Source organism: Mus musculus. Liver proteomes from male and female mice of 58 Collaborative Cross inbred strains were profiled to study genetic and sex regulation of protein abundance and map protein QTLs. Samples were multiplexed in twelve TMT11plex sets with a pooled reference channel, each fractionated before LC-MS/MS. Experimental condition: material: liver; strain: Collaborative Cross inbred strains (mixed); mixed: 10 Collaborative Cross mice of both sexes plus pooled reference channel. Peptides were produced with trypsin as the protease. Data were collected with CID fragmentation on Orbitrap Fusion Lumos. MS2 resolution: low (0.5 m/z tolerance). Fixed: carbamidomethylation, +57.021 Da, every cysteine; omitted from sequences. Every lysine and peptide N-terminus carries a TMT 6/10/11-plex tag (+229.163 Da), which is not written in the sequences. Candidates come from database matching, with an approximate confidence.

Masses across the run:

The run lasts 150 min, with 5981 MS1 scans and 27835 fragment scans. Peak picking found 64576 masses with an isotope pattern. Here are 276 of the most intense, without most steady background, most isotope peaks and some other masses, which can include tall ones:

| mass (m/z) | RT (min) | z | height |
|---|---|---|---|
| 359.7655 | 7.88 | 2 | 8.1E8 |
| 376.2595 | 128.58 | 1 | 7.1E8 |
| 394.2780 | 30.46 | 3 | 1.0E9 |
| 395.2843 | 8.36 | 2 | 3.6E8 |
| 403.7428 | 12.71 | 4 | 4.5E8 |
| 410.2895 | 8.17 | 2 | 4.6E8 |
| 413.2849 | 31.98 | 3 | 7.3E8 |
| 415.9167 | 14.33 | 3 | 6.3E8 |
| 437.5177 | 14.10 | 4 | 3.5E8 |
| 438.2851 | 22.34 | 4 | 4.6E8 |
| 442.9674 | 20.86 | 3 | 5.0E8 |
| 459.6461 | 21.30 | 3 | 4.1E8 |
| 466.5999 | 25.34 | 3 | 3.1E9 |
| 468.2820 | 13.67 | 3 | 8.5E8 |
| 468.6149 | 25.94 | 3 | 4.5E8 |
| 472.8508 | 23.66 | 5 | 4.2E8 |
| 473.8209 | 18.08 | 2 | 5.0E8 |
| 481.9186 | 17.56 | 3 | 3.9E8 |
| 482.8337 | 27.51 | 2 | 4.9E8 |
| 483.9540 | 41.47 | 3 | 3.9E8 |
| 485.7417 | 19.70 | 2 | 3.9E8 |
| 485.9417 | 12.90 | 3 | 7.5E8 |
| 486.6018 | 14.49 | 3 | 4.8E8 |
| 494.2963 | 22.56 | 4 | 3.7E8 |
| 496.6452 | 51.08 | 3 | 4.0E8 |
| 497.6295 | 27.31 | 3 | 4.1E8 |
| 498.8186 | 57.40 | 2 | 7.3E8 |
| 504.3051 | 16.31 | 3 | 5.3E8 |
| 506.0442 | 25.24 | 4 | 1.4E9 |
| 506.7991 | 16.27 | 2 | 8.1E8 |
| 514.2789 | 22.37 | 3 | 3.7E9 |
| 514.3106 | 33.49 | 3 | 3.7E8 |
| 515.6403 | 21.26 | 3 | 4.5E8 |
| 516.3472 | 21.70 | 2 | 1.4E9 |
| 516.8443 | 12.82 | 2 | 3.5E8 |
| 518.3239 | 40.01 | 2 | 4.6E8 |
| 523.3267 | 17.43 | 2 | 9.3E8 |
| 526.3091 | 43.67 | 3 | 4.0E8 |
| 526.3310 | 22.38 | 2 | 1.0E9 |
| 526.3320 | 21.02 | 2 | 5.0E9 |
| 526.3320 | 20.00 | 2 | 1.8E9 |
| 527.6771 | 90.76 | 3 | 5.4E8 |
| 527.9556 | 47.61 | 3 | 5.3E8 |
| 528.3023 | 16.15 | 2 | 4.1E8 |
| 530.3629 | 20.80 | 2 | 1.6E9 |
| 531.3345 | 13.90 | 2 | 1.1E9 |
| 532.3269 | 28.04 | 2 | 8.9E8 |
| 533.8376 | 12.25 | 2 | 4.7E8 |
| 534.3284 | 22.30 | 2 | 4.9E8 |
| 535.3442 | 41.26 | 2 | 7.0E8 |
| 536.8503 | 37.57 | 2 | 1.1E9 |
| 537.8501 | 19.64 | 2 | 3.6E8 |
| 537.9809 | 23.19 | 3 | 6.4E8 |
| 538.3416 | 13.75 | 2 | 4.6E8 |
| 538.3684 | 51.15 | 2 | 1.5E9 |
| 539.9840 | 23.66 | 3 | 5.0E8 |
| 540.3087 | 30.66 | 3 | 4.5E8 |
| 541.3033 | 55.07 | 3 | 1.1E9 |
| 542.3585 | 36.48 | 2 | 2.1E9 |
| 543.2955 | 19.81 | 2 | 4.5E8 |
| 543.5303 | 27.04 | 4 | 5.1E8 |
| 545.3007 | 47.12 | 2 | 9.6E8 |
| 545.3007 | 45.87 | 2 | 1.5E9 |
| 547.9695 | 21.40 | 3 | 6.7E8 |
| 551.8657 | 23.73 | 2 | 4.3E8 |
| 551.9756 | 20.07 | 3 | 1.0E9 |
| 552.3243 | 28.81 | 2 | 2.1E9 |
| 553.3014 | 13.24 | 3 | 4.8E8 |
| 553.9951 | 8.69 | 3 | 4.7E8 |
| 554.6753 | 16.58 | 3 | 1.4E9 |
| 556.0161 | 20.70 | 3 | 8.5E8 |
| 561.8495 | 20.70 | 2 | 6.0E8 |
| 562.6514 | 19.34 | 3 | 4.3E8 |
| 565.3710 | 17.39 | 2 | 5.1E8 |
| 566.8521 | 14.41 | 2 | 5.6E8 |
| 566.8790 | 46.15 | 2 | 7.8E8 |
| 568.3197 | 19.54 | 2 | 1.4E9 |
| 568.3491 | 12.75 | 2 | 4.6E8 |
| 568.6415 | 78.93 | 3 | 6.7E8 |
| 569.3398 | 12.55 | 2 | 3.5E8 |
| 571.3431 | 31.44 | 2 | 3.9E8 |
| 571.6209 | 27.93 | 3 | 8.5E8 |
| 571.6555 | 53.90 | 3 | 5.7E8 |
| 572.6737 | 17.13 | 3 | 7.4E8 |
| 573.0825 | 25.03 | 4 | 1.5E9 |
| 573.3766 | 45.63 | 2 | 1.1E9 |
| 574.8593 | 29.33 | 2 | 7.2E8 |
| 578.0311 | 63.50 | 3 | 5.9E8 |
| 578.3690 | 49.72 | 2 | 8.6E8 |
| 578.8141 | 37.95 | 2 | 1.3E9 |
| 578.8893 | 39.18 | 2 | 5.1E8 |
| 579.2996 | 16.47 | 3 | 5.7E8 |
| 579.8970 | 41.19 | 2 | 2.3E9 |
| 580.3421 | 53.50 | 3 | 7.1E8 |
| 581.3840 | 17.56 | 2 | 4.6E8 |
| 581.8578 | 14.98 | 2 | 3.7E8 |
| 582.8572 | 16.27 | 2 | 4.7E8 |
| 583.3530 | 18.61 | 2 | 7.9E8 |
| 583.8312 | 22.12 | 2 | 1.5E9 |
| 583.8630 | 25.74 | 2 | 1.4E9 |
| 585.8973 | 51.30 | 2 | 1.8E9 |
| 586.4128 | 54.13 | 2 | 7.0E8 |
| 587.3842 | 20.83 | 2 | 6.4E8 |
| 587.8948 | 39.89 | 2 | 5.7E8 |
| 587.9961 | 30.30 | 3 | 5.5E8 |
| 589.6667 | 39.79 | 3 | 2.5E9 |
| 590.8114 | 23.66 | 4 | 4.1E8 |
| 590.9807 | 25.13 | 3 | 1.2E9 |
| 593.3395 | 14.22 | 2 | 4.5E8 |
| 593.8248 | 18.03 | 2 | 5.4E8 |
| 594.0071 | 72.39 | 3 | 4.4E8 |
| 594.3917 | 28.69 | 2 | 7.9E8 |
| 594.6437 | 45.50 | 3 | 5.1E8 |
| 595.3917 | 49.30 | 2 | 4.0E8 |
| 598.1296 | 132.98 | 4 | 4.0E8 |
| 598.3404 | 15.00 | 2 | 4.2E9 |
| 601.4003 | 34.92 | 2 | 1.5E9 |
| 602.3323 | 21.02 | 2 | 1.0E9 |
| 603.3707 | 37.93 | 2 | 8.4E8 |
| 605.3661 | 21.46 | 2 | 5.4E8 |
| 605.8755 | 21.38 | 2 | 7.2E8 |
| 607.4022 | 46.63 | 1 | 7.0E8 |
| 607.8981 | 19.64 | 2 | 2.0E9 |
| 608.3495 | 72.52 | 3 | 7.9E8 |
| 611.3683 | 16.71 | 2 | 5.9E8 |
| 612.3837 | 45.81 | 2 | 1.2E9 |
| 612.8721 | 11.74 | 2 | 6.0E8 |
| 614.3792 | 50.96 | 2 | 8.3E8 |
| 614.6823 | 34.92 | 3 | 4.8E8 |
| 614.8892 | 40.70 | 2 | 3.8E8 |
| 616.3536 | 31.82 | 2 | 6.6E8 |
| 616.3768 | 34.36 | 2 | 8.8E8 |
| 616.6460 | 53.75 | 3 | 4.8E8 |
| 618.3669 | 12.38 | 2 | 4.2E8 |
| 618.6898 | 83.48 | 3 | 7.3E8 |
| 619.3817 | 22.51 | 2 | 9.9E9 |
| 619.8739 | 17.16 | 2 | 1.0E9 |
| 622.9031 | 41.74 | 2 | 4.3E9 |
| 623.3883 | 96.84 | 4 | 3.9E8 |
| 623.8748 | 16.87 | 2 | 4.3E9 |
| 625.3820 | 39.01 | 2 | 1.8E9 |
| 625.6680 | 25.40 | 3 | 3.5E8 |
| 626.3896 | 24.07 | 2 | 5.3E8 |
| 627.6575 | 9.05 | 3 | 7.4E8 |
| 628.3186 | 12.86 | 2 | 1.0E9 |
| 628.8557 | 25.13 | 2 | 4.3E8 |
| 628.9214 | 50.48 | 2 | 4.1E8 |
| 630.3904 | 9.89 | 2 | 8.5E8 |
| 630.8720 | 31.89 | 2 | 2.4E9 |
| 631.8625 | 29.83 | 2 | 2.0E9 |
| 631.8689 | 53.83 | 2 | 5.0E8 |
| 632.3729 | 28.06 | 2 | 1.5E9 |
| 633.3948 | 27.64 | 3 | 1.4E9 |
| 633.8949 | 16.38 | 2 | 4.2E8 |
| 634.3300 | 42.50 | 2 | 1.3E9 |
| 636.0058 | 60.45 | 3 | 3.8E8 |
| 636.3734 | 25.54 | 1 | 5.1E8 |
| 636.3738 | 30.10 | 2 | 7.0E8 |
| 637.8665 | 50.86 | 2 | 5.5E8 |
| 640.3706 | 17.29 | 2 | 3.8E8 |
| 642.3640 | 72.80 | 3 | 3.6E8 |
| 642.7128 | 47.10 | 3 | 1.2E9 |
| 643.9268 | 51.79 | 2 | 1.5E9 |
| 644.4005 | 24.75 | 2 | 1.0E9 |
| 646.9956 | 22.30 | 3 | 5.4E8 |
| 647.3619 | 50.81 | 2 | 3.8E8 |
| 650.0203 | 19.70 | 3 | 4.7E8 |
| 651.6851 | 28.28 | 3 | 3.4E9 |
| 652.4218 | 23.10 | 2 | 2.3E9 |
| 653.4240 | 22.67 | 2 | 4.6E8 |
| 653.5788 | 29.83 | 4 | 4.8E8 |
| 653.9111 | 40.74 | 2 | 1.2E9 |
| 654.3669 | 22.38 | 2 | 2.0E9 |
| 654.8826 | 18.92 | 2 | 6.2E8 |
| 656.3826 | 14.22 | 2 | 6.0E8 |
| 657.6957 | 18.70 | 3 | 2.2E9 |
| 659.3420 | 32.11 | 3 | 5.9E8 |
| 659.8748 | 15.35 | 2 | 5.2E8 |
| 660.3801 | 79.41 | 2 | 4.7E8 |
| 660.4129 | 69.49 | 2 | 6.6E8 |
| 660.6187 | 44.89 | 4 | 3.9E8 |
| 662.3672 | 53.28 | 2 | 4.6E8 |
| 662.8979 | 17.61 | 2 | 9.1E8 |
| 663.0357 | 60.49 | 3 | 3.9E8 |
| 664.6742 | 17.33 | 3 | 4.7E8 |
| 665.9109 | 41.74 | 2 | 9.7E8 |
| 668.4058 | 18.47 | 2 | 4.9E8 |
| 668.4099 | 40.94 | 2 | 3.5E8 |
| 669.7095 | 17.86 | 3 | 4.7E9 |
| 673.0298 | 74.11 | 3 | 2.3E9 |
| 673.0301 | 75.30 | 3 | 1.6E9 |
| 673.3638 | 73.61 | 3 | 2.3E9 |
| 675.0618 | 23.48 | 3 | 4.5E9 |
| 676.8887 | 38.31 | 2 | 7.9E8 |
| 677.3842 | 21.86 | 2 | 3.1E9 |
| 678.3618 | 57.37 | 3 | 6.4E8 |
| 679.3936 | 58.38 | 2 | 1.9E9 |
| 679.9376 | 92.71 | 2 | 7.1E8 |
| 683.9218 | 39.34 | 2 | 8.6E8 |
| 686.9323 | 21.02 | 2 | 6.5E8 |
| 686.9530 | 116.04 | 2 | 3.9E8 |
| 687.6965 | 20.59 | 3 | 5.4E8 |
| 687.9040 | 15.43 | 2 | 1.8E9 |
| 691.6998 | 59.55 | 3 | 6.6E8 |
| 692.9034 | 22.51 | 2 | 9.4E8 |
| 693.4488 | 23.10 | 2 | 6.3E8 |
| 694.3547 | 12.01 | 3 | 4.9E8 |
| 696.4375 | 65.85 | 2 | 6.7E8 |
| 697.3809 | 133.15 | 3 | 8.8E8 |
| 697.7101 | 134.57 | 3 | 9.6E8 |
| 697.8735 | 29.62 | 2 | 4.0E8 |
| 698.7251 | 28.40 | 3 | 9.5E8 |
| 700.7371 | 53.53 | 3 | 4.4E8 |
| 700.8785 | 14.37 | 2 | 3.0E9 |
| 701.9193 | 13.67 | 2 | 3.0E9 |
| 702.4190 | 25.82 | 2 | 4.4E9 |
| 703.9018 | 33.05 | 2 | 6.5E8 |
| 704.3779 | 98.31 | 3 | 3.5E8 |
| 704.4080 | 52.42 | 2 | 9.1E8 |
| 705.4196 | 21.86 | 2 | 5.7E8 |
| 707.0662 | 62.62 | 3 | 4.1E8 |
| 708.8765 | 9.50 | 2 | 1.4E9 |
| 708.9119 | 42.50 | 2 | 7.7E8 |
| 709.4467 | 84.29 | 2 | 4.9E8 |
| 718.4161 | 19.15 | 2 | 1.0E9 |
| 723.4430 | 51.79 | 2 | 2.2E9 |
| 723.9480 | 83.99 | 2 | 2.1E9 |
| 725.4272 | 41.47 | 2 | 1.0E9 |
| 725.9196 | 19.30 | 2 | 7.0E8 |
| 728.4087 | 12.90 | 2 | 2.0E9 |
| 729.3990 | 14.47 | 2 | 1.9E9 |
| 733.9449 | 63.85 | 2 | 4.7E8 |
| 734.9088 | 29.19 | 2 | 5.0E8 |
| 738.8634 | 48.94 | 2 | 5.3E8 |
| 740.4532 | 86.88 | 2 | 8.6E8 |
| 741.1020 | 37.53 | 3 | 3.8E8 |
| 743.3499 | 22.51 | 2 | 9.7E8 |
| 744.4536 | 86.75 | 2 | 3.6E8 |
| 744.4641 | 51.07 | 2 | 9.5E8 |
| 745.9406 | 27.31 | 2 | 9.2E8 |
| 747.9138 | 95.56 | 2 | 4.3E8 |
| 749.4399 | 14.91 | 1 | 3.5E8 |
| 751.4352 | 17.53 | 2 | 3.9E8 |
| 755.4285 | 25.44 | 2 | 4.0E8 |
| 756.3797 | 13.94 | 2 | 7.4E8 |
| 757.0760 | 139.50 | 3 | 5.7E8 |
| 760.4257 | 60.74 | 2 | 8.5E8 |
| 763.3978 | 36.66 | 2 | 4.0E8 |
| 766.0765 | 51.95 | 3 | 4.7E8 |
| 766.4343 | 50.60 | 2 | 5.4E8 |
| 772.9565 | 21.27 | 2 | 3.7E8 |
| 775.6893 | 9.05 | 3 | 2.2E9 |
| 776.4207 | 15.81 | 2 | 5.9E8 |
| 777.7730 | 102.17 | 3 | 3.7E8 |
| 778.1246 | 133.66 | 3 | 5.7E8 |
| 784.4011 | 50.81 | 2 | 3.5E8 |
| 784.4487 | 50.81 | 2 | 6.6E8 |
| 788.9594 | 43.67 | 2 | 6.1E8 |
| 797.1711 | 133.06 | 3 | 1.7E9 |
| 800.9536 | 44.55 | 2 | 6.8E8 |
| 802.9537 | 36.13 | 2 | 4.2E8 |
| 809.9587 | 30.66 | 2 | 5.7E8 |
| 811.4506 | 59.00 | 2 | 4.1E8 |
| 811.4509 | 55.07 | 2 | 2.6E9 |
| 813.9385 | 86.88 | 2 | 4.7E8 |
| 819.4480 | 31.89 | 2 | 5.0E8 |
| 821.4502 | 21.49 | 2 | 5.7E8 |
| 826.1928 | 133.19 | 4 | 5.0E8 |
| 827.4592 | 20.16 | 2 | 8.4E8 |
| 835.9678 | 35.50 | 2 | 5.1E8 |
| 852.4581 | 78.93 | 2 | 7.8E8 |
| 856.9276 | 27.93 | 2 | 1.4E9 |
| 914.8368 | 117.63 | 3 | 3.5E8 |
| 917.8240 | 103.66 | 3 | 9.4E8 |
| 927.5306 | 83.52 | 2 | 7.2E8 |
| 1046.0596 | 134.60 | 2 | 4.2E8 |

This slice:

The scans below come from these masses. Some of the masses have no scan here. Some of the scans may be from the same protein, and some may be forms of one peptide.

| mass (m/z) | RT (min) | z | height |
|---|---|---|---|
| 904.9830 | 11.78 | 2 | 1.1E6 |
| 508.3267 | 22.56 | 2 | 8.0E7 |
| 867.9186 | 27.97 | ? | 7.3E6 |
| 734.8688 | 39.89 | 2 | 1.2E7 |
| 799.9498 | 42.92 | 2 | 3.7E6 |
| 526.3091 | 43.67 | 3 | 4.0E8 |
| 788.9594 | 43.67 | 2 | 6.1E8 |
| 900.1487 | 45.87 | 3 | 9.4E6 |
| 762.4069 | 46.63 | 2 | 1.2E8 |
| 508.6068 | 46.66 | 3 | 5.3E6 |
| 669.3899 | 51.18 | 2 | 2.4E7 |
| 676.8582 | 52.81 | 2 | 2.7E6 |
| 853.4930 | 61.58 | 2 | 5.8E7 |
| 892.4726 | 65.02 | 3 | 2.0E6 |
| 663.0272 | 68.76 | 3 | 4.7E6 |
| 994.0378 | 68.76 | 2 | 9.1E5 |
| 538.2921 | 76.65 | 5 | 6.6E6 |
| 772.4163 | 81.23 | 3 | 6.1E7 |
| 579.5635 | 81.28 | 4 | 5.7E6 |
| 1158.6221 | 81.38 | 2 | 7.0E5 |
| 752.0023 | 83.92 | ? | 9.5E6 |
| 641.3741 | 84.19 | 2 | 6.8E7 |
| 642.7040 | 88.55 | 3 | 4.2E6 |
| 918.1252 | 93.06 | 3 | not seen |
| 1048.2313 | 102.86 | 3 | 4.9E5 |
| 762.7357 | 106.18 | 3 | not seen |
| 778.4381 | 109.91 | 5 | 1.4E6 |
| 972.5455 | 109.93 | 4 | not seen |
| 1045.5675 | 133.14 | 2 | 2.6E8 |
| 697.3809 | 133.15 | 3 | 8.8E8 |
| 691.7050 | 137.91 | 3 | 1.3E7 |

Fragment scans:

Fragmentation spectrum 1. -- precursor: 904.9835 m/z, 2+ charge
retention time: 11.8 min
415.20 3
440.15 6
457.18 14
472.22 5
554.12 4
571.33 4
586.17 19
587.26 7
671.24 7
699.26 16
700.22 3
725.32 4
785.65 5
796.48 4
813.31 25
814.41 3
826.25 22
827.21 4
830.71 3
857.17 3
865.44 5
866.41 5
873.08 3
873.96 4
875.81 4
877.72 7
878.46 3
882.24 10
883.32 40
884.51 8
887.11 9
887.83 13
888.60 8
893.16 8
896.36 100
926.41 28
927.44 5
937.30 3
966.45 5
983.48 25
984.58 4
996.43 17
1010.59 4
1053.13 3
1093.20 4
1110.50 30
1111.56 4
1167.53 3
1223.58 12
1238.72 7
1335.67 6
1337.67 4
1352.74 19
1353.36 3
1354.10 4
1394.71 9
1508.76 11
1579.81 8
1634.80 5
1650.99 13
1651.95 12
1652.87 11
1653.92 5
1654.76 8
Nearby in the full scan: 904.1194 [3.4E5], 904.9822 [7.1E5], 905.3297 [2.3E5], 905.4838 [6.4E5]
Candidates, best first:
  ANGNINLGPSANPNAR, secure
Fragment matches: b(2)+ (415.20), y(4)-NH3+ (440.15), y(4)+ (457.18), b(3)+ (472.22), y(5)-NH3+ (554.12), y(5)+ (571.33), b(4)+ (586.17), b(4)+ M+1 (587.26), a(5)+ (671.24), b(5)+ (699.26), b(5)+ M+1 (700.22), b(6)-NH3+ (796.48), b(6)+ (813.31), b(6)+ M+1 (814.41), y(8)+ (826.25), y(8)+ M+1 (827.21), y(9)-H2O+ (865.44), y(9)-NH3+ (866.41), y(9)+ (883.32), y(9)+ M+1 (884.51), precursor-H2O++ (896.36), b(7)+ (926.41), b(7)+ M+1 (927.44), b(8)-NH3+ (966.45), b(8)+ (983.48), b(8)+ M+1 (984.58), y(10)+ (996.43), y(11)+ (1110.50), y(11)+ M+1 (1111.56), b(10)+ (1167.53), y(12)+ (1223.58), b(11)+ (1238.72), b(12)-NH3+ (1335.67), y(13)+ (1337.67), b(12)+ (1352.74), y(14)+ (1394.71), y(15)+ (1508.76), b(15)+ (1634.80)

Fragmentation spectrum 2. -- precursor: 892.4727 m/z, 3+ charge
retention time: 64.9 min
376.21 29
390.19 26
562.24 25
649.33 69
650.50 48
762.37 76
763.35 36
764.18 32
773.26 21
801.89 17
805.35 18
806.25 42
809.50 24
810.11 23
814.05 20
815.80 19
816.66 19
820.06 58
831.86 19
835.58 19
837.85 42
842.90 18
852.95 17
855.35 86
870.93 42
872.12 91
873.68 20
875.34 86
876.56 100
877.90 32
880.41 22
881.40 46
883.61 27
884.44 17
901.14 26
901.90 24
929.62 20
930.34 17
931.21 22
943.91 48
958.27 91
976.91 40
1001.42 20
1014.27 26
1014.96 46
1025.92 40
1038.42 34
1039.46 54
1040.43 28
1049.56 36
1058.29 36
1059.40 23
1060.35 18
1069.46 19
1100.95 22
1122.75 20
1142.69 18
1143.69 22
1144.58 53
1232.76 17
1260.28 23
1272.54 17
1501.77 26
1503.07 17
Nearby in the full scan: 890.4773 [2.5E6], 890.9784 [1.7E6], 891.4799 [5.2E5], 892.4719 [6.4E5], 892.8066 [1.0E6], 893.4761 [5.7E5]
Candidates, best first:
  CPSAGNIEGGVATGHYIISWK, secure
Fragment matches: y(1)+ (376.21), b(1)+ (390.19), y(2)+ (562.24), y(3)+ (649.33), y(4)+ (762.37), y(4)+ M+1 (763.35), y(13)++ (809.50), y(14)++ (873.68), y(5)+ (875.34), b(16)++ (901.14), y(15)++ (930.34), b(18)++ (1014.27), y(6)+ (1038.42), b(8)+ (1058.29), b(8)+ M+1 (1059.40), y(20)++ (1143.69), y(8)+ (1232.76)

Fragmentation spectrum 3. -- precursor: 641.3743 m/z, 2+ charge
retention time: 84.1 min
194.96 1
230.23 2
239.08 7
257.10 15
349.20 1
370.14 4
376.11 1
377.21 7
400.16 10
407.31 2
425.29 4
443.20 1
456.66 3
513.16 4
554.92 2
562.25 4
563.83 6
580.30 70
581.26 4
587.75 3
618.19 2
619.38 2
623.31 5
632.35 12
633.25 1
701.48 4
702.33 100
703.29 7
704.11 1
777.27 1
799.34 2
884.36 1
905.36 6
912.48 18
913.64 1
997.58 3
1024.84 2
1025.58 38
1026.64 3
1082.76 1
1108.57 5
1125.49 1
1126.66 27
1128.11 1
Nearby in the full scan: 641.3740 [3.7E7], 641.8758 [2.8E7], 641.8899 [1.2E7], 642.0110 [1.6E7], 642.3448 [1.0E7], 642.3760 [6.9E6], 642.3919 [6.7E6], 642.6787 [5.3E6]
Candidates, best first:
  FPLDPLITH, secure
Fragment matches: y(2)-H2O+ (239.08), y(2)+ (257.10), a(1)+ (349.20), y(3)+ (370.14), b(1)+ (377.21), y(5)-H2O+ (562.25), y(5)+ (580.30), y(5)+ M+1 (581.26), precursor-H2O++ (632.35), b(4)+ (702.33), b(4)+ M+1 (703.29), y(8)+ (905.36), b(6)+ (912.48), b(6)+ M+1 (913.64), a(7)+ (997.58), b(7)+ (1025.58), b(7)+ M+1 (1026.64), b(8)-H2O+ (1108.57), b(8)+ (1126.66)

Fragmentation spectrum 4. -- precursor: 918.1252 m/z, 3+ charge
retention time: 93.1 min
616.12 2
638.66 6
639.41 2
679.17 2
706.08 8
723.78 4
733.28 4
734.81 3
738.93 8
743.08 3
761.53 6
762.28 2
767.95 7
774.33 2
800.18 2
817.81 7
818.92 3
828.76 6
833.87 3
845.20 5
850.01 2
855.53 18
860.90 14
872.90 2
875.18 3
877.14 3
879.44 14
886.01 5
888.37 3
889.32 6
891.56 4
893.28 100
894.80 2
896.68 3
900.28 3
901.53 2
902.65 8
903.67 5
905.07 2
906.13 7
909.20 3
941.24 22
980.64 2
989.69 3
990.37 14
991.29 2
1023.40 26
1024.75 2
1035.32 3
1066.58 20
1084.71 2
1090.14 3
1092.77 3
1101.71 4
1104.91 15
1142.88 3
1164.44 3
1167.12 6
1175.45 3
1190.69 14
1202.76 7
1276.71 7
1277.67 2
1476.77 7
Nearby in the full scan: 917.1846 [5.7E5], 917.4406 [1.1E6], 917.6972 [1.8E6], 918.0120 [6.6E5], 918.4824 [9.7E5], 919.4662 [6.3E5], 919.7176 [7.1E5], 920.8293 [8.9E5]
Candidates, best first:
  GFQVLAGCLTPSGAEDLQQMASSR, probable
Fragment matches: y(14)++ (738.93), b(7)+ (902.65), b(7)+ M+1 (903.67), y(19)++ (990.37), b(19)++ (1101.71), b(20)++ (1167.12), b(21)++ (1202.76), b(10)+ (1276.71), b(10)+ M+1 (1277.67), y(14)+ (1476.77)

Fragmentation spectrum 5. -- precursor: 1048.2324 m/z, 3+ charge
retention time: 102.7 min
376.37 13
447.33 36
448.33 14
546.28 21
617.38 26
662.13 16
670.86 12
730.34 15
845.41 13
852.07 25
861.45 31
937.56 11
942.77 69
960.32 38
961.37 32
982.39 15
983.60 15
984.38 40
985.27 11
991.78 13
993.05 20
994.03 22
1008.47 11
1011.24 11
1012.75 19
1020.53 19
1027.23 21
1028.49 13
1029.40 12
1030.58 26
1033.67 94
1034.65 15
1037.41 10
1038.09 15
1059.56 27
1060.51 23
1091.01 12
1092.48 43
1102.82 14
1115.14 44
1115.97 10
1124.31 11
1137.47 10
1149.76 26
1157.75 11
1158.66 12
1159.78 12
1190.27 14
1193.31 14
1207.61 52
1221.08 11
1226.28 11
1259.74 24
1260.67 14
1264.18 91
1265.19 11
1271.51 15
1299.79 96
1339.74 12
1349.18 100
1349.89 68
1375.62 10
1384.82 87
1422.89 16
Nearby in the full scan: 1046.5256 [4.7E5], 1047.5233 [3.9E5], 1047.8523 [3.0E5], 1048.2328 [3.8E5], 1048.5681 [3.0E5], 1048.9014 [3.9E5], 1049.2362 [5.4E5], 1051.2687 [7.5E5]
Candidates, best first:
  QIHNFISTSTFSQYTVVDDIAVAK, secure
Fragment matches: y(1)+ (376.37), y(2)+ (447.33), y(2)+ M+1 (448.33), y(3)+ (546.28), y(4)+ (617.38), y(5)+ (730.34), y(6)+ (845.41), b(13)-H2O++ (852.07), b(14)++ (942.77), y(7)+ (960.32), b(6)+ (982.39), b(15)++ (993.05), b(16)-H2O++ (1033.67), y(17)++ (1037.41), y(8)+ (1059.56), b(17)++ (1092.48), y(19)++ (1137.47), b(18)++ (1149.76), y(9)+ (1158.66), y(10)+ (1259.74), y(10)+ M+1 (1260.67), b(22)-H2O++ (1339.74), b(22)++ (1349.18), y(11)+ (1422.89)

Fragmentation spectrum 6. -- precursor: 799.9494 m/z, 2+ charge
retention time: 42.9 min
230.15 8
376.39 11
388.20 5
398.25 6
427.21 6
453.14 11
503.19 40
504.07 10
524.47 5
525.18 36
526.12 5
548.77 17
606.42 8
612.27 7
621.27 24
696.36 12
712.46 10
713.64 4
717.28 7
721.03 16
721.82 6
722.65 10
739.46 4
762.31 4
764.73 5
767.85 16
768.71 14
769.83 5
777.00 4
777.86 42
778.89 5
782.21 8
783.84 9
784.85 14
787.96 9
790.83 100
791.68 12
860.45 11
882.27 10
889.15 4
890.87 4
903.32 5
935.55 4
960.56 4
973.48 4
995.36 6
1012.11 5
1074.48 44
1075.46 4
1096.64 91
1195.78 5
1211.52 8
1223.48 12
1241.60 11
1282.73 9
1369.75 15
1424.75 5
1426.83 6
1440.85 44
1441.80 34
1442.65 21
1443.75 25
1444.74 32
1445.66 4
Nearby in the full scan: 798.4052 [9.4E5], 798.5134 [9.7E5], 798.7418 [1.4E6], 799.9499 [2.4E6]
Candidates, best first: none found

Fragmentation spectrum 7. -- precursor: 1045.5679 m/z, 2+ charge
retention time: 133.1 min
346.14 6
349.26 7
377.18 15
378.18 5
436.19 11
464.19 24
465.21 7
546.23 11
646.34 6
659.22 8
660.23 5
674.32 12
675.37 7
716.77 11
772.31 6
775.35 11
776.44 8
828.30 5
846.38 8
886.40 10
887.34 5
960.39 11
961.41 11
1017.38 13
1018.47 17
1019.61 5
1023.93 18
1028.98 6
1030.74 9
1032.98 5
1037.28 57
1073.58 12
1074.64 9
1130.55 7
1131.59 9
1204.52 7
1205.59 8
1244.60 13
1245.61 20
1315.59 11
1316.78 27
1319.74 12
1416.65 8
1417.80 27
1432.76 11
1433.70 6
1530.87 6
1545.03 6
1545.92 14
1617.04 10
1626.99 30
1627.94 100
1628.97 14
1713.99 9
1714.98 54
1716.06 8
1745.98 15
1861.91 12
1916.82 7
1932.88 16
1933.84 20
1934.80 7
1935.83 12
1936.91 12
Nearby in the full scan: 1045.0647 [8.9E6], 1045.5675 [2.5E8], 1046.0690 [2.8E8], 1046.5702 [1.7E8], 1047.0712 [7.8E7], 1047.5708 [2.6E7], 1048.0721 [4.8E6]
Candidates, best first:
  FSPLTANLMNLLAENGR, secure
Fragment matches: y(3)+ (346.14), a(1)+ (349.26), b(1)+ (377.18), b(1)+ M+1 (378.18), a(2)+ (436.19), b(2)+ (464.19), b(2)+ M+1 (465.21), y(5)+ (546.23), a(4)+ (646.34), y(6)+ (659.22), b(4)+ (674.32), y(7)+ (772.31), b(5)+ (775.35), b(6)-H2O+ (828.30), b(6)+ (846.38), y(8)+ (886.40), y(8)+ M+1 (887.34), b(7)+ (960.39), y(9)+ (1017.38), b(8)+ (1073.58), b(8)+ M+1 (1074.64), y(10)+ (1130.55), b(9)+ (1204.52), y(11)+ (1244.60), y(12)+ (1315.59), y(13)+ (1416.65), y(15)+ (1626.99), y(16)+ (1713.99)

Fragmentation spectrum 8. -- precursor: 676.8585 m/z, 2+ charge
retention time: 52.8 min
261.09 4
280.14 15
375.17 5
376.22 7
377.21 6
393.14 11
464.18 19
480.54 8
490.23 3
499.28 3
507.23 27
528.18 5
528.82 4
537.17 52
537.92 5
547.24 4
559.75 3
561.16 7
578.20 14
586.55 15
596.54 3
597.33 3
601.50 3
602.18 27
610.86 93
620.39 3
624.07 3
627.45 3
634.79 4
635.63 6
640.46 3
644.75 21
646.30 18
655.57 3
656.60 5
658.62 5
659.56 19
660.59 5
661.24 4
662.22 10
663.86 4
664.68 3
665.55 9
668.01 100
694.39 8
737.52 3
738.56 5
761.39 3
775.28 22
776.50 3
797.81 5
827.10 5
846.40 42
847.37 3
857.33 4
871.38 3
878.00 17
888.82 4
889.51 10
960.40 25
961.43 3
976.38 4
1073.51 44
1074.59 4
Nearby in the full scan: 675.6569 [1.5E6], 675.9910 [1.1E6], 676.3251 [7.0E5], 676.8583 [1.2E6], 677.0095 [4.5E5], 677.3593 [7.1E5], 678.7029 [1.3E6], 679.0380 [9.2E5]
Relative to scan 7, the neutral mass is about 737.42 Da lighter. Shared peaks include that scan's b(2)+, b(6)+, b(7)+ and b(8)+. Shifted by that mass: scan 7's y(9)+ to 280.14 (y(2)+ here), y(10)+ to 393.14 (y(3)+ here), y(11)+ to 507.23 (y(4)+ here), y(12)+ to 578.20 (y(5)+ here), y(15)+ to 889.51 (y(8)+ here).
Candidates, best first:
  FSPLTANLM(+15.99)N, secure
Fragment matches: y(2)+ (280.14), y(3)-H2O+ (375.17), y(3)+ (393.14), b(2)+ (464.18), y(4)+ (507.23), y(5)+ (578.20), a(4)+ (646.30), y(6)-H2O+ (661.24), y(6)-NH3+ (662.22), precursor-H2O++ (668.01), b(5)+ or y(7)-NH3+ (775.28), b(6)+ (846.40), b(6)+ M+1 (847.37), y(8)-H2O+ (871.38), y(8)+ (889.51), b(7)+ (960.40), b(7)+ M+1 (961.43), y(9)+ (976.38), b(8)+ (1073.51), b(8)+ M+1 (1074.59)

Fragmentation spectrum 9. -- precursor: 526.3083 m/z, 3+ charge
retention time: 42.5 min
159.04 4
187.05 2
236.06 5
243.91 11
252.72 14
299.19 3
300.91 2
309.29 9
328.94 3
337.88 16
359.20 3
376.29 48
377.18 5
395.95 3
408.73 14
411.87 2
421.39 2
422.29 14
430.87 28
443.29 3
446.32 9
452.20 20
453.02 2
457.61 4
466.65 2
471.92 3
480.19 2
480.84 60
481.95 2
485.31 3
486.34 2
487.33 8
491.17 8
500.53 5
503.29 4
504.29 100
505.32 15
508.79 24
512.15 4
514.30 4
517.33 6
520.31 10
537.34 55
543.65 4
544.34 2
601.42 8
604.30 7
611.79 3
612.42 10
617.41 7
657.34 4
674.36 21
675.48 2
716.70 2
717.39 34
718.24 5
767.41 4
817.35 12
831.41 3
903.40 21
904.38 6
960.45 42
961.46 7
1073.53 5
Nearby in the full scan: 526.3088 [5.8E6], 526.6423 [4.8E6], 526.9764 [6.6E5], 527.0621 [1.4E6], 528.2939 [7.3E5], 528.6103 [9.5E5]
Candidates, best first:
  SADTLWGIQK, secure
Fragment matches: imm. W (159.04), y(2)++ (252.72), y(3)++ (309.29), y(4)++ (337.88), y(1)+ (376.29), y(1)+ M+1 (377.18), y(5)++ (430.87), b(6)-H2O++ (443.29), b(6)++ (452.20), b(7)++ (480.84), b(3)-H2O+ (485.31), y(6)++ (487.33), b(3)+ (503.29), y(2)+ (504.29), y(2)+ M+1 (505.32), precursor-H2O+++ (520.31), b(8)++ (537.34), b(9)++ (601.42), b(4)+ (604.30), y(3)+ (617.41), y(4)-NH3+ (657.34), y(4)+ (674.36), y(4)+ M+1 (675.48), b(5)+ (717.39), b(5)+ M+1 (718.24), b(6)+ (903.40), b(6)+ M+1 (904.38), b(7)+ (960.45), b(7)+ M+1 (961.46), b(8)+ (1073.53)

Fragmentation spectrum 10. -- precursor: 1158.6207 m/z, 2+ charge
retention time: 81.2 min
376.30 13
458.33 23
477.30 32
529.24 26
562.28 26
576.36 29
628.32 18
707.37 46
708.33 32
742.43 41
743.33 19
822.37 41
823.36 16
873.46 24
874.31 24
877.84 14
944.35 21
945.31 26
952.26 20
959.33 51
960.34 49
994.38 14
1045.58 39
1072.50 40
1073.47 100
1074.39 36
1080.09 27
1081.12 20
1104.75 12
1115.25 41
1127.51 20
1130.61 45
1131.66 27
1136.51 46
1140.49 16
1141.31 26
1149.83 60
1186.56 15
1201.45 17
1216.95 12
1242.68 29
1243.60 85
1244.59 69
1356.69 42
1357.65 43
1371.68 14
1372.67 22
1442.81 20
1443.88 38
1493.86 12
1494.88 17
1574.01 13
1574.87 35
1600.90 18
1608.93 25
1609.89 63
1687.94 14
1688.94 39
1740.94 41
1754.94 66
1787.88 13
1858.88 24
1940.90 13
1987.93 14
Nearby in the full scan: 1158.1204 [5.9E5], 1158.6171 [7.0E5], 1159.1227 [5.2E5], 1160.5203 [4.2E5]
Candidates, best first:
  VEAVNMAEGIIHDTETK selected as M+1, secure
Fragment matches: y(1)+ (376.30), b(2)+ (458.33), y(2)+ (477.30), b(3)+ (529.24), b(4)+ (628.32), y(4)+ (707.37), b(5)+ (742.43), b(5)+ M+1 (743.33), y(5)+ (822.37), y(5)+ M+1 (823.36), b(6)+ (873.46), b(7)+ (944.35), y(6)+ (959.33), y(7)+ (1072.50), b(8)+ (1073.47), b(8)+ M+1 (1074.39), b(9)+ (1130.61), b(9)+ M+1 (1131.66), y(9)+ (1242.68), b(10)+ (1243.60), b(10)+ M+1 (1244.59), b(11)+ (1356.69), b(11)+ M+1 (1357.65), y(10)+ (1371.68), y(11)+ (1442.81), b(12)+ (1493.86), y(13)+ (1687.94)

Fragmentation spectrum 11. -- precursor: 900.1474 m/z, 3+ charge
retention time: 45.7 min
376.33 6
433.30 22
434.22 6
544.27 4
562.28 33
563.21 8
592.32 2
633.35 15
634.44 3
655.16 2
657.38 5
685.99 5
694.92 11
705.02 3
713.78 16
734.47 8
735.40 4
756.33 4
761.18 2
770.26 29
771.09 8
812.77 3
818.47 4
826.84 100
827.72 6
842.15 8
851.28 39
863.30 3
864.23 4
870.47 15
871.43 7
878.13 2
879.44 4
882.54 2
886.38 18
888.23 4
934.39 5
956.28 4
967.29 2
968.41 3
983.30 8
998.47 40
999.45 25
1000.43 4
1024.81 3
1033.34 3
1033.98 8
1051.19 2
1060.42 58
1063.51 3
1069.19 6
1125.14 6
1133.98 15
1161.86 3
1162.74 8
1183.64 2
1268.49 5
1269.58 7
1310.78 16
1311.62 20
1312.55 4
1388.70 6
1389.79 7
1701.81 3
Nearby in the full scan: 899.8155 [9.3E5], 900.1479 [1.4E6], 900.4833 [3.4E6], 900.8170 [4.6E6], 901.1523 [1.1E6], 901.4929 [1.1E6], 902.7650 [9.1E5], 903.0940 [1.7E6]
Candidates, best first:
  SGGLLNVQPSQPEVEAETAEGK, secure
Fragment matches: y(1)+ (376.33), y(2)+ (433.30), y(2)+ M+1 (434.22), y(3)+ (562.28), y(3)+ M+1 (563.21), y(4)+ (633.35), y(4)+ M+1 (634.44), b(5)+ (657.38), y(11)++ (694.92), y(5)+ (734.47), y(5)+ M+1 (735.40), b(14)++ (818.47), y(14)++ (851.28), y(6)+ (863.30), b(7)+ (870.47), b(7)+ M+1 (871.43), y(7)+ (934.39), b(8)+ (998.47), b(8)+ M+1 (999.45), b(18)++ (1033.98), b(19)-H2O++ (1060.42), y(8)+ (1063.51), b(20)++ (1133.98), b(11)+ (1310.78), y(11)+ (1388.70), b(12)-H2O+ (1389.79)

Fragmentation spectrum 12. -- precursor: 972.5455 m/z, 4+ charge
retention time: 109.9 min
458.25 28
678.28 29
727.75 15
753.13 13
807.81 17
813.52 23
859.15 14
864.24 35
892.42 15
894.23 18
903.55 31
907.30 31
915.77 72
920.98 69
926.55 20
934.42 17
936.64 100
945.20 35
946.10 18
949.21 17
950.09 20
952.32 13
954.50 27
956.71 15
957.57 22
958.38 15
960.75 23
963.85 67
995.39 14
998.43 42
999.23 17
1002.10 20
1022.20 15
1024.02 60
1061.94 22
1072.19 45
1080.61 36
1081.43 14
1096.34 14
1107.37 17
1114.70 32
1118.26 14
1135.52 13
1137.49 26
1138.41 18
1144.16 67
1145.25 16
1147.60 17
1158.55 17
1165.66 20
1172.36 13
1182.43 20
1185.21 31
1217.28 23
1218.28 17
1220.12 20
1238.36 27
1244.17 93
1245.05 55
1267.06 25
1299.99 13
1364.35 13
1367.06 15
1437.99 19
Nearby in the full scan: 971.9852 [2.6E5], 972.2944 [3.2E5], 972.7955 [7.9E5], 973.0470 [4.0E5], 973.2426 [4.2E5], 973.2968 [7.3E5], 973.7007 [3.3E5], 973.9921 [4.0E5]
Candidates, best first:
  IDGASPLDKVCLIGCGFSTGYGSAVKVAK, secure
Fragment matches: b(2)+ (458.25), b(9)++ (678.28), b(11)++ (807.81), y(12)++ (813.52), y(4)+ (903.55), y(14)++ (915.77), b(13)++ (920.98), y(21)+++ (963.85), y(15)++ (995.39), b(8)+ (998.43), b(8)+ M+1 (999.23), y(16)++ (1024.02), y(17)++ (1080.61), b(26)+++ (1114.70), y(18)++ (1137.49), y(27)+++ (1144.16), y(28)+++ (1182.43), y(20)++ (1267.06), b(22)++ (1364.35), y(10)+ (1437.99)

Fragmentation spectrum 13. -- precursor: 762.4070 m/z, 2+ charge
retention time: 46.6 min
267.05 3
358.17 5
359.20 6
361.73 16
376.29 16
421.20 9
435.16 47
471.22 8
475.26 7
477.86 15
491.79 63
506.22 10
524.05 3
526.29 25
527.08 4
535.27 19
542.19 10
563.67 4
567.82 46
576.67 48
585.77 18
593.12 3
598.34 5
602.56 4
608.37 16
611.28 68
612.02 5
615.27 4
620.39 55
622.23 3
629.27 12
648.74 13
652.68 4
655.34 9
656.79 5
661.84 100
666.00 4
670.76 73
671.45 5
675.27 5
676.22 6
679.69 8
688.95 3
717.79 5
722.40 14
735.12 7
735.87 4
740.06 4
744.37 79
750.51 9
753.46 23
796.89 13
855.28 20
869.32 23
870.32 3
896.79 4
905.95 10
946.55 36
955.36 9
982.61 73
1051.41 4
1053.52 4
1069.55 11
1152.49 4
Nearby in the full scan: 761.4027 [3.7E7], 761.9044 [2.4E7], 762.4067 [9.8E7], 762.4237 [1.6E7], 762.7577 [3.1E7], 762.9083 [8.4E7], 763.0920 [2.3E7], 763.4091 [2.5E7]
Candidates, best first:
  QIHNFISTSTF, secure
Fragment matches: y(2)+ (267.05), b(1)+ (358.17), b(5)++ (435.16), b(2)+ (471.22), b(6)++ (491.79), b(7)++ (535.27), y(5)+ (542.19), b(3)+ (608.37), y(6)+ (655.34), b(4)+ (722.40), precursor-H2O++ (753.46), b(5)+ (869.32), b(5)+ M+1 (870.32), b(6)+ (982.61), y(9)+ (1053.52), b(7)+ (1069.55), b(8)-H2O+ (1152.49)

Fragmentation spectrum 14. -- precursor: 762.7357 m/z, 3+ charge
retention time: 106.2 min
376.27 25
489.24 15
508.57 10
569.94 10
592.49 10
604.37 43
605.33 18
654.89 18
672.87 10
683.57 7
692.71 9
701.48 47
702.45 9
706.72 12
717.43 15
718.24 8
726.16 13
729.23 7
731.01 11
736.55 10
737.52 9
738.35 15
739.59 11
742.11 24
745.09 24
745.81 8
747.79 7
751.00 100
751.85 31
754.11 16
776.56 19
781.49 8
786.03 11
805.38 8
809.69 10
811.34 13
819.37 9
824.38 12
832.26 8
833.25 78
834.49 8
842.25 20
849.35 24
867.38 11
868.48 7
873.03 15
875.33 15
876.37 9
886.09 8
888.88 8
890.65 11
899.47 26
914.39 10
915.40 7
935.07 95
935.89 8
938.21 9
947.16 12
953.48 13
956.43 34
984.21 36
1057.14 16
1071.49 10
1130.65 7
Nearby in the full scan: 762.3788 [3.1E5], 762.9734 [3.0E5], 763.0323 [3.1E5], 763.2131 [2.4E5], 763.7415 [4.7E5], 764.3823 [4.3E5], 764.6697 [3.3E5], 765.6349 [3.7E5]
Candidates, best first:
  EAFDLFDADGTGTIDIK, probable
Fragment matches: y(1)+ (376.27), y(2)+ (489.24), b(8)++ (569.94), y(3)+ (604.37), y(3)+ M+1 (605.33), y(4)+ (717.43), y(4)+ M+1 (718.24), b(5)+ (805.38), b(15)++ (899.47), b(16)++ (956.43), y(9)-H2O+ (1130.65)

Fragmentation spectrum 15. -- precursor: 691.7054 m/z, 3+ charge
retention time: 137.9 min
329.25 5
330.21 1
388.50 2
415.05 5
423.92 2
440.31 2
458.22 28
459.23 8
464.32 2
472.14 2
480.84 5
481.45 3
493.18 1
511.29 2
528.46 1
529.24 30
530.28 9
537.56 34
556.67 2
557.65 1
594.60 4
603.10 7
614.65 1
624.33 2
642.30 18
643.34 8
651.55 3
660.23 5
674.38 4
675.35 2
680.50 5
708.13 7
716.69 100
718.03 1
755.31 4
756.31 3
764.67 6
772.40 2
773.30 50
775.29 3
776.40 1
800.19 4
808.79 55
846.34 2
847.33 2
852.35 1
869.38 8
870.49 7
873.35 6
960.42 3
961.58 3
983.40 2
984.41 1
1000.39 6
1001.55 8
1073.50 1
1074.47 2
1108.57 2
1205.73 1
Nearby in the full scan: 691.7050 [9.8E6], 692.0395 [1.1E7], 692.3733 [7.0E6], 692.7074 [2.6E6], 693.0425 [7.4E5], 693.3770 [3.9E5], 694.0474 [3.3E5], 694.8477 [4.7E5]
Candidates, best first: not identified

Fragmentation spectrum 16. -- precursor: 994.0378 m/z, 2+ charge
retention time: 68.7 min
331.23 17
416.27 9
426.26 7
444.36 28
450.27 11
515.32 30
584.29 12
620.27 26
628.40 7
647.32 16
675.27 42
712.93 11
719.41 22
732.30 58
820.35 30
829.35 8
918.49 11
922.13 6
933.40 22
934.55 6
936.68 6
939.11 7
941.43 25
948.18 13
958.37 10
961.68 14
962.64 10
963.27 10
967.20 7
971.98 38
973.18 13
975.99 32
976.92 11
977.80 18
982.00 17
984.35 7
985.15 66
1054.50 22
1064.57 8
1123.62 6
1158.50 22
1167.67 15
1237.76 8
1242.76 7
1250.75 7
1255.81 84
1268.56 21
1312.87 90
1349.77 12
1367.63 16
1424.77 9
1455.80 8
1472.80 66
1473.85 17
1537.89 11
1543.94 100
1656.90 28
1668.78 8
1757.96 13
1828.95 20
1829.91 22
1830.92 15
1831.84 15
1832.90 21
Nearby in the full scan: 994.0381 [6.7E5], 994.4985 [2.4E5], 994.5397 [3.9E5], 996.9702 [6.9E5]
Candidates, best first:
  TIACGPPQLTVGLMGSR, secure
Fragment matches: b(1)+ (331.23), a(2)+ (416.27), b(2)-H2O+ (426.26), b(2)+ (444.36), y(4)+ (450.27), b(3)+ (515.32), y(6)+ (620.27), y(12)++ (628.40), a(4)+ (647.32), b(4)+ (675.27), y(7)+ (719.41), b(5)+ (732.30), y(8)+ (820.35), b(6)+ (829.35), y(9)+ (933.40), y(9)+ M+1 (934.55), precursor-H2O++ (985.15), b(8)+ (1054.50), y(11)+ (1158.50), b(9)+ (1167.67), y(12)-H2O+ (1237.76), b(10)-H2O+ (1250.75), y(12)+ (1255.81), b(10)+ (1268.56), y(13)+ (1312.87), b(11)-H2O+ (1349.77), b(11)+ (1367.63), b(12)+ (1424.77), y(14)-NH3+ (1455.80), y(14)+ (1472.80), y(14)+ M+1 (1473.85), b(13)+ (1537.89), y(15)+ (1543.94), y(16)+ (1656.90), b(14)+ (1668.78)

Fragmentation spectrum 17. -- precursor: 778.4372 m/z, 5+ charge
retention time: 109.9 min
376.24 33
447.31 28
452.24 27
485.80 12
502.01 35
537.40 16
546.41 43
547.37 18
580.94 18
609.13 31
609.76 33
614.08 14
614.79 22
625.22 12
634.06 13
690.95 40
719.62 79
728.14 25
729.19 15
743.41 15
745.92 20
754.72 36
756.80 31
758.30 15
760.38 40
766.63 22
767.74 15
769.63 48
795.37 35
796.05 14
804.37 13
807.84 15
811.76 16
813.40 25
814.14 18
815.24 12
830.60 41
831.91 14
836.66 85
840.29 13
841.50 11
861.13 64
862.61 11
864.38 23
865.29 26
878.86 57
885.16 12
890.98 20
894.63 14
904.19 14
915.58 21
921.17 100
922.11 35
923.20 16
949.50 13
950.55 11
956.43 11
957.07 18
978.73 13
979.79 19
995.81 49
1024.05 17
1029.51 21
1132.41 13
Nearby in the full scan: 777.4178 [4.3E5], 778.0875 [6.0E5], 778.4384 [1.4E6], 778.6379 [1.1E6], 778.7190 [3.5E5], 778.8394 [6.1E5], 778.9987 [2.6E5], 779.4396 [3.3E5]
Candidates, best first:
  IDGASPLDKVCLIGCGFSTGYGSAVKVAK selected as M+1, secure
Fragment matches: y(1)+ (376.24), y(2)+ (447.31), y(5)++ (502.01), y(6)++ (537.40), y(3)+ (546.41), y(3)+ M+1 (547.37), y(7)++ (580.94), y(9)++ (690.95), y(10)++ (719.62), b(10)++ (728.14), y(14)++ (915.58), b(13)++ (921.17), b(14)++ (949.50), y(15)++ (995.81), y(16)++ (1024.05), b(15)++ (1029.51)

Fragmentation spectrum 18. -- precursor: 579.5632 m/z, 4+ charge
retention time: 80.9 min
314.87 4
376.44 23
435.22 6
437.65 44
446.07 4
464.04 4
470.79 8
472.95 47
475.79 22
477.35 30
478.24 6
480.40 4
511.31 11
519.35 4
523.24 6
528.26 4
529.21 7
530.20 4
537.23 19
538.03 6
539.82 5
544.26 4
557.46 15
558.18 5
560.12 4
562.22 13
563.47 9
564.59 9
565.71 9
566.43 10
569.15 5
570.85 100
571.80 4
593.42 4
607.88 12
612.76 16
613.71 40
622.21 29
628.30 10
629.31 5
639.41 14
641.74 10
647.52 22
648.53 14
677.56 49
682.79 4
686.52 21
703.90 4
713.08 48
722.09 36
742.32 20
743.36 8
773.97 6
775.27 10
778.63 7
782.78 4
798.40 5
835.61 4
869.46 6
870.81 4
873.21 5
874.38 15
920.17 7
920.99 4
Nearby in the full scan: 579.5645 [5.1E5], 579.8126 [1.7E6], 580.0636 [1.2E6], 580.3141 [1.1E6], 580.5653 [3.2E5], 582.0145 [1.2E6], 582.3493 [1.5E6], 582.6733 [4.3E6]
Candidates, best first:
  VEAVNMAEGIIHDTETK, secure
Fragment matches: y(1)+ (376.44), b(7)++ (472.95), y(2)+ (477.35), y(2)+ M+1 (478.24), b(3)-H2O+ (511.31), b(3)+ (529.21), b(9)++ (565.71), y(8)++ (593.42), y(9)++ or b(10)++ (622.21), b(4)+ (628.30), b(4)+ M+1 (629.31), y(10)-H2O++ (677.56), y(10)++ (686.52), y(11)-H2O++ (713.08), y(11)++ (722.09), b(5)+ (742.32), b(5)+ M+1 (743.36)

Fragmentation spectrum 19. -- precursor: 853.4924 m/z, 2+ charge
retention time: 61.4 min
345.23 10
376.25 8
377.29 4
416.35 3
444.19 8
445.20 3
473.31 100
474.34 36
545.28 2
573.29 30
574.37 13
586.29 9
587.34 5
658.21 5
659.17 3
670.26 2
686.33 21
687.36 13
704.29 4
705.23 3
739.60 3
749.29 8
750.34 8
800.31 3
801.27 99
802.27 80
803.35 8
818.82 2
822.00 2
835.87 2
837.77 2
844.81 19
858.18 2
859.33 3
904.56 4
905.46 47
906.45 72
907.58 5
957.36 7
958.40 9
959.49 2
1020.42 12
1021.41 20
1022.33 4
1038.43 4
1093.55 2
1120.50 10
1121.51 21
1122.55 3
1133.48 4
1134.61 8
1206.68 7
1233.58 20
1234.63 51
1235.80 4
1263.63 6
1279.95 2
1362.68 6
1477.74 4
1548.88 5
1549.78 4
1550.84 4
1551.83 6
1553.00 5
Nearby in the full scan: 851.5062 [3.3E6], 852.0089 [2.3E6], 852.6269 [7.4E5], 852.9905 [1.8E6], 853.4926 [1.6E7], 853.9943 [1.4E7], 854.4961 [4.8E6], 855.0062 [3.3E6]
Candidates, best first:
  DVELN(+0.98)GVYIPK, secure
Fragment matches: b(1)+ (345.23), y(1)+ (376.25), b(2)+ (444.19), b(2)+ M+1 (445.20), y(2)+ (473.31), y(2)+ M+1 (474.34), a(3)+ (545.28), b(3)+ (573.29), b(3)+ M+1 (574.37), y(3)+ (586.29), a(4)+ (658.21), b(4)+ (686.33), y(4)+ (749.29), b(5)+ (801.27), b(6)+ (858.18), y(6)+ (905.46), b(7)+ (957.36), y(7)+ (1020.42), b(8)+ (1120.50), y(8)+ (1133.48), b(9)+ (1233.58)

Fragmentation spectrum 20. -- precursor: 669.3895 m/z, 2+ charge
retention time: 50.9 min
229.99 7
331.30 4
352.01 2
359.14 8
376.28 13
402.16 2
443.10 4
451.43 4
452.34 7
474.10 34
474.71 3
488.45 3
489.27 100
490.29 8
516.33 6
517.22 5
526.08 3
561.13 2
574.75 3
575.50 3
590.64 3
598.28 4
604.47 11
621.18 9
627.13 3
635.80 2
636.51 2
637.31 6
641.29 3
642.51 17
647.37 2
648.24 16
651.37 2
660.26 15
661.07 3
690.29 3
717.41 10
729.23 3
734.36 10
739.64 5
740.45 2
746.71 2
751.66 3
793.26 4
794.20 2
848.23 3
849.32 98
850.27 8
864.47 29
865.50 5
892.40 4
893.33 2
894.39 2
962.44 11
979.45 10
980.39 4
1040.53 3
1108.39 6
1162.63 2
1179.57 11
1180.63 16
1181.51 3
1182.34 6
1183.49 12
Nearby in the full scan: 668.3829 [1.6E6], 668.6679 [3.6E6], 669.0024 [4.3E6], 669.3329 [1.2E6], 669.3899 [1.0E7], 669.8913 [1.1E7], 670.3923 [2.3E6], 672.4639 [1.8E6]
Candidates, best first:
  EDFLDIK, secure
Fragment matches: a(1)+ (331.30), b(1)+ (359.14), y(1)+ (376.28), b(2)+ (474.10), y(2)+ (489.27), y(3)+ (604.47), b(3)+ (621.18), precursor-H2O++ (660.26), y(4)+ (717.41), b(4)+ (734.36), b(5)+ (849.32), b(5)+ M+1 (850.27), y(5)+ (864.47), y(5)+ M+1 (865.50), b(6)+ (962.44), y(6)+ (979.45), y(6)+ M+1 (980.39)

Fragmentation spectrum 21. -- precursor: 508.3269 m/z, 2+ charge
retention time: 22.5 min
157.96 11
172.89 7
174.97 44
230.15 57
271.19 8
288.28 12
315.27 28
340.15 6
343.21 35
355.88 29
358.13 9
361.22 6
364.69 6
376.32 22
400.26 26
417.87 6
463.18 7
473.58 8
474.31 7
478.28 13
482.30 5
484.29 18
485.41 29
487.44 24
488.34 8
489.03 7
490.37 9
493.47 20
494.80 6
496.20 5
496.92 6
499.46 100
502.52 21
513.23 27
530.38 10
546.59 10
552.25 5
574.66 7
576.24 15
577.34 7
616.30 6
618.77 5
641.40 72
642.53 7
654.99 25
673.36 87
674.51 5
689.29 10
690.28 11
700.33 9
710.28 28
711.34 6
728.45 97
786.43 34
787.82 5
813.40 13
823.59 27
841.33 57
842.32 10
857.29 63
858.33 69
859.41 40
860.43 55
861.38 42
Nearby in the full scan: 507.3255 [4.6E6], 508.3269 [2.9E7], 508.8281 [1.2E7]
Candidates, best first:
  LGLQSLR, favoured
Fragment matches: y(1)-NH3+ (157.96), y(1)+ (174.97), y(2)-NH3+ (271.19), y(2)+ (288.28), a(1)+ (315.27), b(1)+ (343.21), y(3)-NH3+ (358.13), b(2)+ (400.26), a(3)+ (485.41), precursor-H2O++ (499.46), b(3)+ (513.23), y(5)+ (616.30), b(4)+ (641.40), b(4)+ M+1 (642.53), y(6)+ (673.36), y(6)+ M+1 (674.51), b(5)+ (728.45)

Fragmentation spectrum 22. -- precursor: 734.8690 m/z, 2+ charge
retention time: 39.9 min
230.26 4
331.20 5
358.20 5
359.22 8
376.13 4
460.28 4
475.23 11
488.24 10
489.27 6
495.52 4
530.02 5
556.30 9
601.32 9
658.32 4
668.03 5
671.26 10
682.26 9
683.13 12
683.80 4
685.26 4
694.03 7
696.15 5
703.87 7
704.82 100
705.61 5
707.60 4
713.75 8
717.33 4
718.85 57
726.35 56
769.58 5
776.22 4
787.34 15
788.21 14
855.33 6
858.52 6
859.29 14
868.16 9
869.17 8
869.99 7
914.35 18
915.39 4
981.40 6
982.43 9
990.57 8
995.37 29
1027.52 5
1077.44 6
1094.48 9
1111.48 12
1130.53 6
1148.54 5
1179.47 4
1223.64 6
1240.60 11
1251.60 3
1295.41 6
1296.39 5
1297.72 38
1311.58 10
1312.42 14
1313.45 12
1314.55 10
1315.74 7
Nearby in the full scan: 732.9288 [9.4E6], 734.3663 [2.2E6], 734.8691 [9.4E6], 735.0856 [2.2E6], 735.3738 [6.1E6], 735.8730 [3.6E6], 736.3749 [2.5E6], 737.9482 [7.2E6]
Candidates, best first:
  EELGEAMSAFR, secure
Fragment matches: a(1)+ (331.20), b(1)+ (359.22), y(3)-NH3+ (376.13), a(2)+ (460.28), b(2)+ (488.24), b(3)+ (601.32), b(4)+ (658.32), y(6)+ (682.26), b(5)+ (787.34), b(6)+ (858.52), y(9)+ (981.40)

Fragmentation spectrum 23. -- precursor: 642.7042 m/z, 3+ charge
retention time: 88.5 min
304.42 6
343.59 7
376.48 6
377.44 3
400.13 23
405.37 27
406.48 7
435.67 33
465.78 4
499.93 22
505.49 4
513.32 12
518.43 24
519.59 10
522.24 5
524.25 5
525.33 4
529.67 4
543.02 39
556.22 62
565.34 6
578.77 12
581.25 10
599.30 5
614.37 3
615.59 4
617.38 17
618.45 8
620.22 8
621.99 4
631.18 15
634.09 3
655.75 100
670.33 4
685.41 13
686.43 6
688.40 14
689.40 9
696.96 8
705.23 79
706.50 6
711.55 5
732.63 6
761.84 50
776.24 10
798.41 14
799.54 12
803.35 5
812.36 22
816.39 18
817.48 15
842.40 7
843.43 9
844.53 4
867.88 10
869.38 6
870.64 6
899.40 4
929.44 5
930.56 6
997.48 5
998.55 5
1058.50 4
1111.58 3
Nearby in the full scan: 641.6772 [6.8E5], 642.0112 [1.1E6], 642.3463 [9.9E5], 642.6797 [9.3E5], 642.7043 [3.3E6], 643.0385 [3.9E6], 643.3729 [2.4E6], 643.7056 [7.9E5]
Candidates, best first:
  QGQAALAQLQAVLTER, secure
Fragment matches: y(3)+ (405.37), y(3)+ M+1 (406.48), y(4)+ (518.43), y(4)+ M+1 (519.59), b(3)+ (543.02), b(9)++ (556.22), y(5)-H2O+ (599.30), b(4)+ (614.37), y(5)+ (617.38), y(5)+ M+1 (618.45), b(10)++ (620.22), b(11)++ (655.75), y(6)-H2O+ (670.33), b(5)+ (685.41), b(5)+ M+1 (686.43), y(6)+ (688.40), b(12)++ (705.23), b(13)++ (761.84), b(6)+ or y(7)-H2O+ (798.41), b(14)++ (812.36), y(7)+ (816.39), b(7)+ (869.38), y(8)+ (929.44), b(8)+ (997.48)

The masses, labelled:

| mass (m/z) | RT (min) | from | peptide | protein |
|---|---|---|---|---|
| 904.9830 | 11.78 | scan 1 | ANGNINLGPSANPNAR | Sgk2 |
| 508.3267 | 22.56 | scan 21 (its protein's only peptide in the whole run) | LGLQSLR (uncertain) | Arf4, if the peptide is right (rests on one peptide) |
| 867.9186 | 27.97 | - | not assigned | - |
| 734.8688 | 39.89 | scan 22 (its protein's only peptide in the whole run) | EELGEAMSAFR | Nudt16 (rests on one peptide) |
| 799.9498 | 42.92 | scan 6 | not assigned | - |
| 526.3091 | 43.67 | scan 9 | SADTLWGIQK | Ldha |
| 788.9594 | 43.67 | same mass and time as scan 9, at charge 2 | SADTLWGIQK | Ldha |
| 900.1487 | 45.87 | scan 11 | SGGLLNVQPSQPEVEAETAEGK | Kank1 |
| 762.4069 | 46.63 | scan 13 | QIHNFISTSTF | Adh1 |
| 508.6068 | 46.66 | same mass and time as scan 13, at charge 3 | QIHNFISTSTF | Adh1 |
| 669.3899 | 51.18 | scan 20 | EDFLDIK | Sgk2 |
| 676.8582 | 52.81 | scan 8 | FSPLTANLM(+15.99)N | Atp5po |
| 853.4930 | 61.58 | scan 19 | DVELN(+0.98)GVYIPK | Cyp3a11 (or a close relative) |
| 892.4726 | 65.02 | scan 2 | CPSAGNIEGGVATGHYIISWK | Trappc11 |
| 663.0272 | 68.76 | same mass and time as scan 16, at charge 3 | TIACGPPQLTVGLMGSR | Kank1 |
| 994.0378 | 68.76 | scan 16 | TIACGPPQLTVGLMGSR | Kank1 |
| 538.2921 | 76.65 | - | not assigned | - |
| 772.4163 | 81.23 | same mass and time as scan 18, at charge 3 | VEAVNMAEGIIHDTETK | Hspa9 |
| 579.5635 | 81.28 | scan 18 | VEAVNMAEGIIHDTETK | Hspa9 |
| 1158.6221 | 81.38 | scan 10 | VEAVNMAEGIIHDTETK selected as M+1 | Hspa9 |
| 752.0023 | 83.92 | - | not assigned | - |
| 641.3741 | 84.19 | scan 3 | FPLDPLITH | Adh1 |
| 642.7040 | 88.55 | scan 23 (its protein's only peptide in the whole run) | QGQAALAQLQAVLTER | Tbcc (rests on one peptide) |
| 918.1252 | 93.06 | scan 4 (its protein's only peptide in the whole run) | GFQVLAGCLTPSGAEDLQQMASSR | Rdh5 (rests on one peptide) |
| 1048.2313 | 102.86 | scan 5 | QIHNFISTSTFSQYTVVDDIAVAK | Adh1 |
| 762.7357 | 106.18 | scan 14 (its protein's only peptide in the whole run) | EAFDLFDADGTGTIDIK | Cetn2 (rests on one peptide) |
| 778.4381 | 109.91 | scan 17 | IDGASPLDKVCLIGCGFSTGYGSAVKVAK selected as M+1 | Adh1 |
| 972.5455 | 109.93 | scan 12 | IDGASPLDKVCLIGCGFSTGYGSAVKVAK | Adh1 |
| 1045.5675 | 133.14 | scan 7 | FSPLTANLMNLLAENGR | Atp5po |
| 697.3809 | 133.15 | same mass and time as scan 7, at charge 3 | FSPLTANLMNLLAENGR | Atp5po |
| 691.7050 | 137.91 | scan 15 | not assigned | - |

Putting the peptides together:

- Scans 1 and 20: 2 peptides of Serine/threonine-protein kinase Sgk2 (Sgk2, Q9QZS5). These scans cover residues 16-31 and 281-287 of its 367 residues.
- Scans 3, 5, 12, 13 and 17: 4 peptides of Alcohol dehydrogenase 1 (Adh1, P00329). These scans cover residues 137-189 and 341-349 of its 375 residues.
- Scans 7 and 8: 2 peptides of ATP synthase peripheral stalk subunit OSCP, mitochondrial (Atp5po, Q9DB20). These scans cover residues 101-117 of its 213 residues.
- Scans 11 and 16: 2 peptides of KN motif and ankyrin repeat domains 1 (Kank1, E9Q238). These scans cover residues 783-799 and 920-941 of its 1360 residues.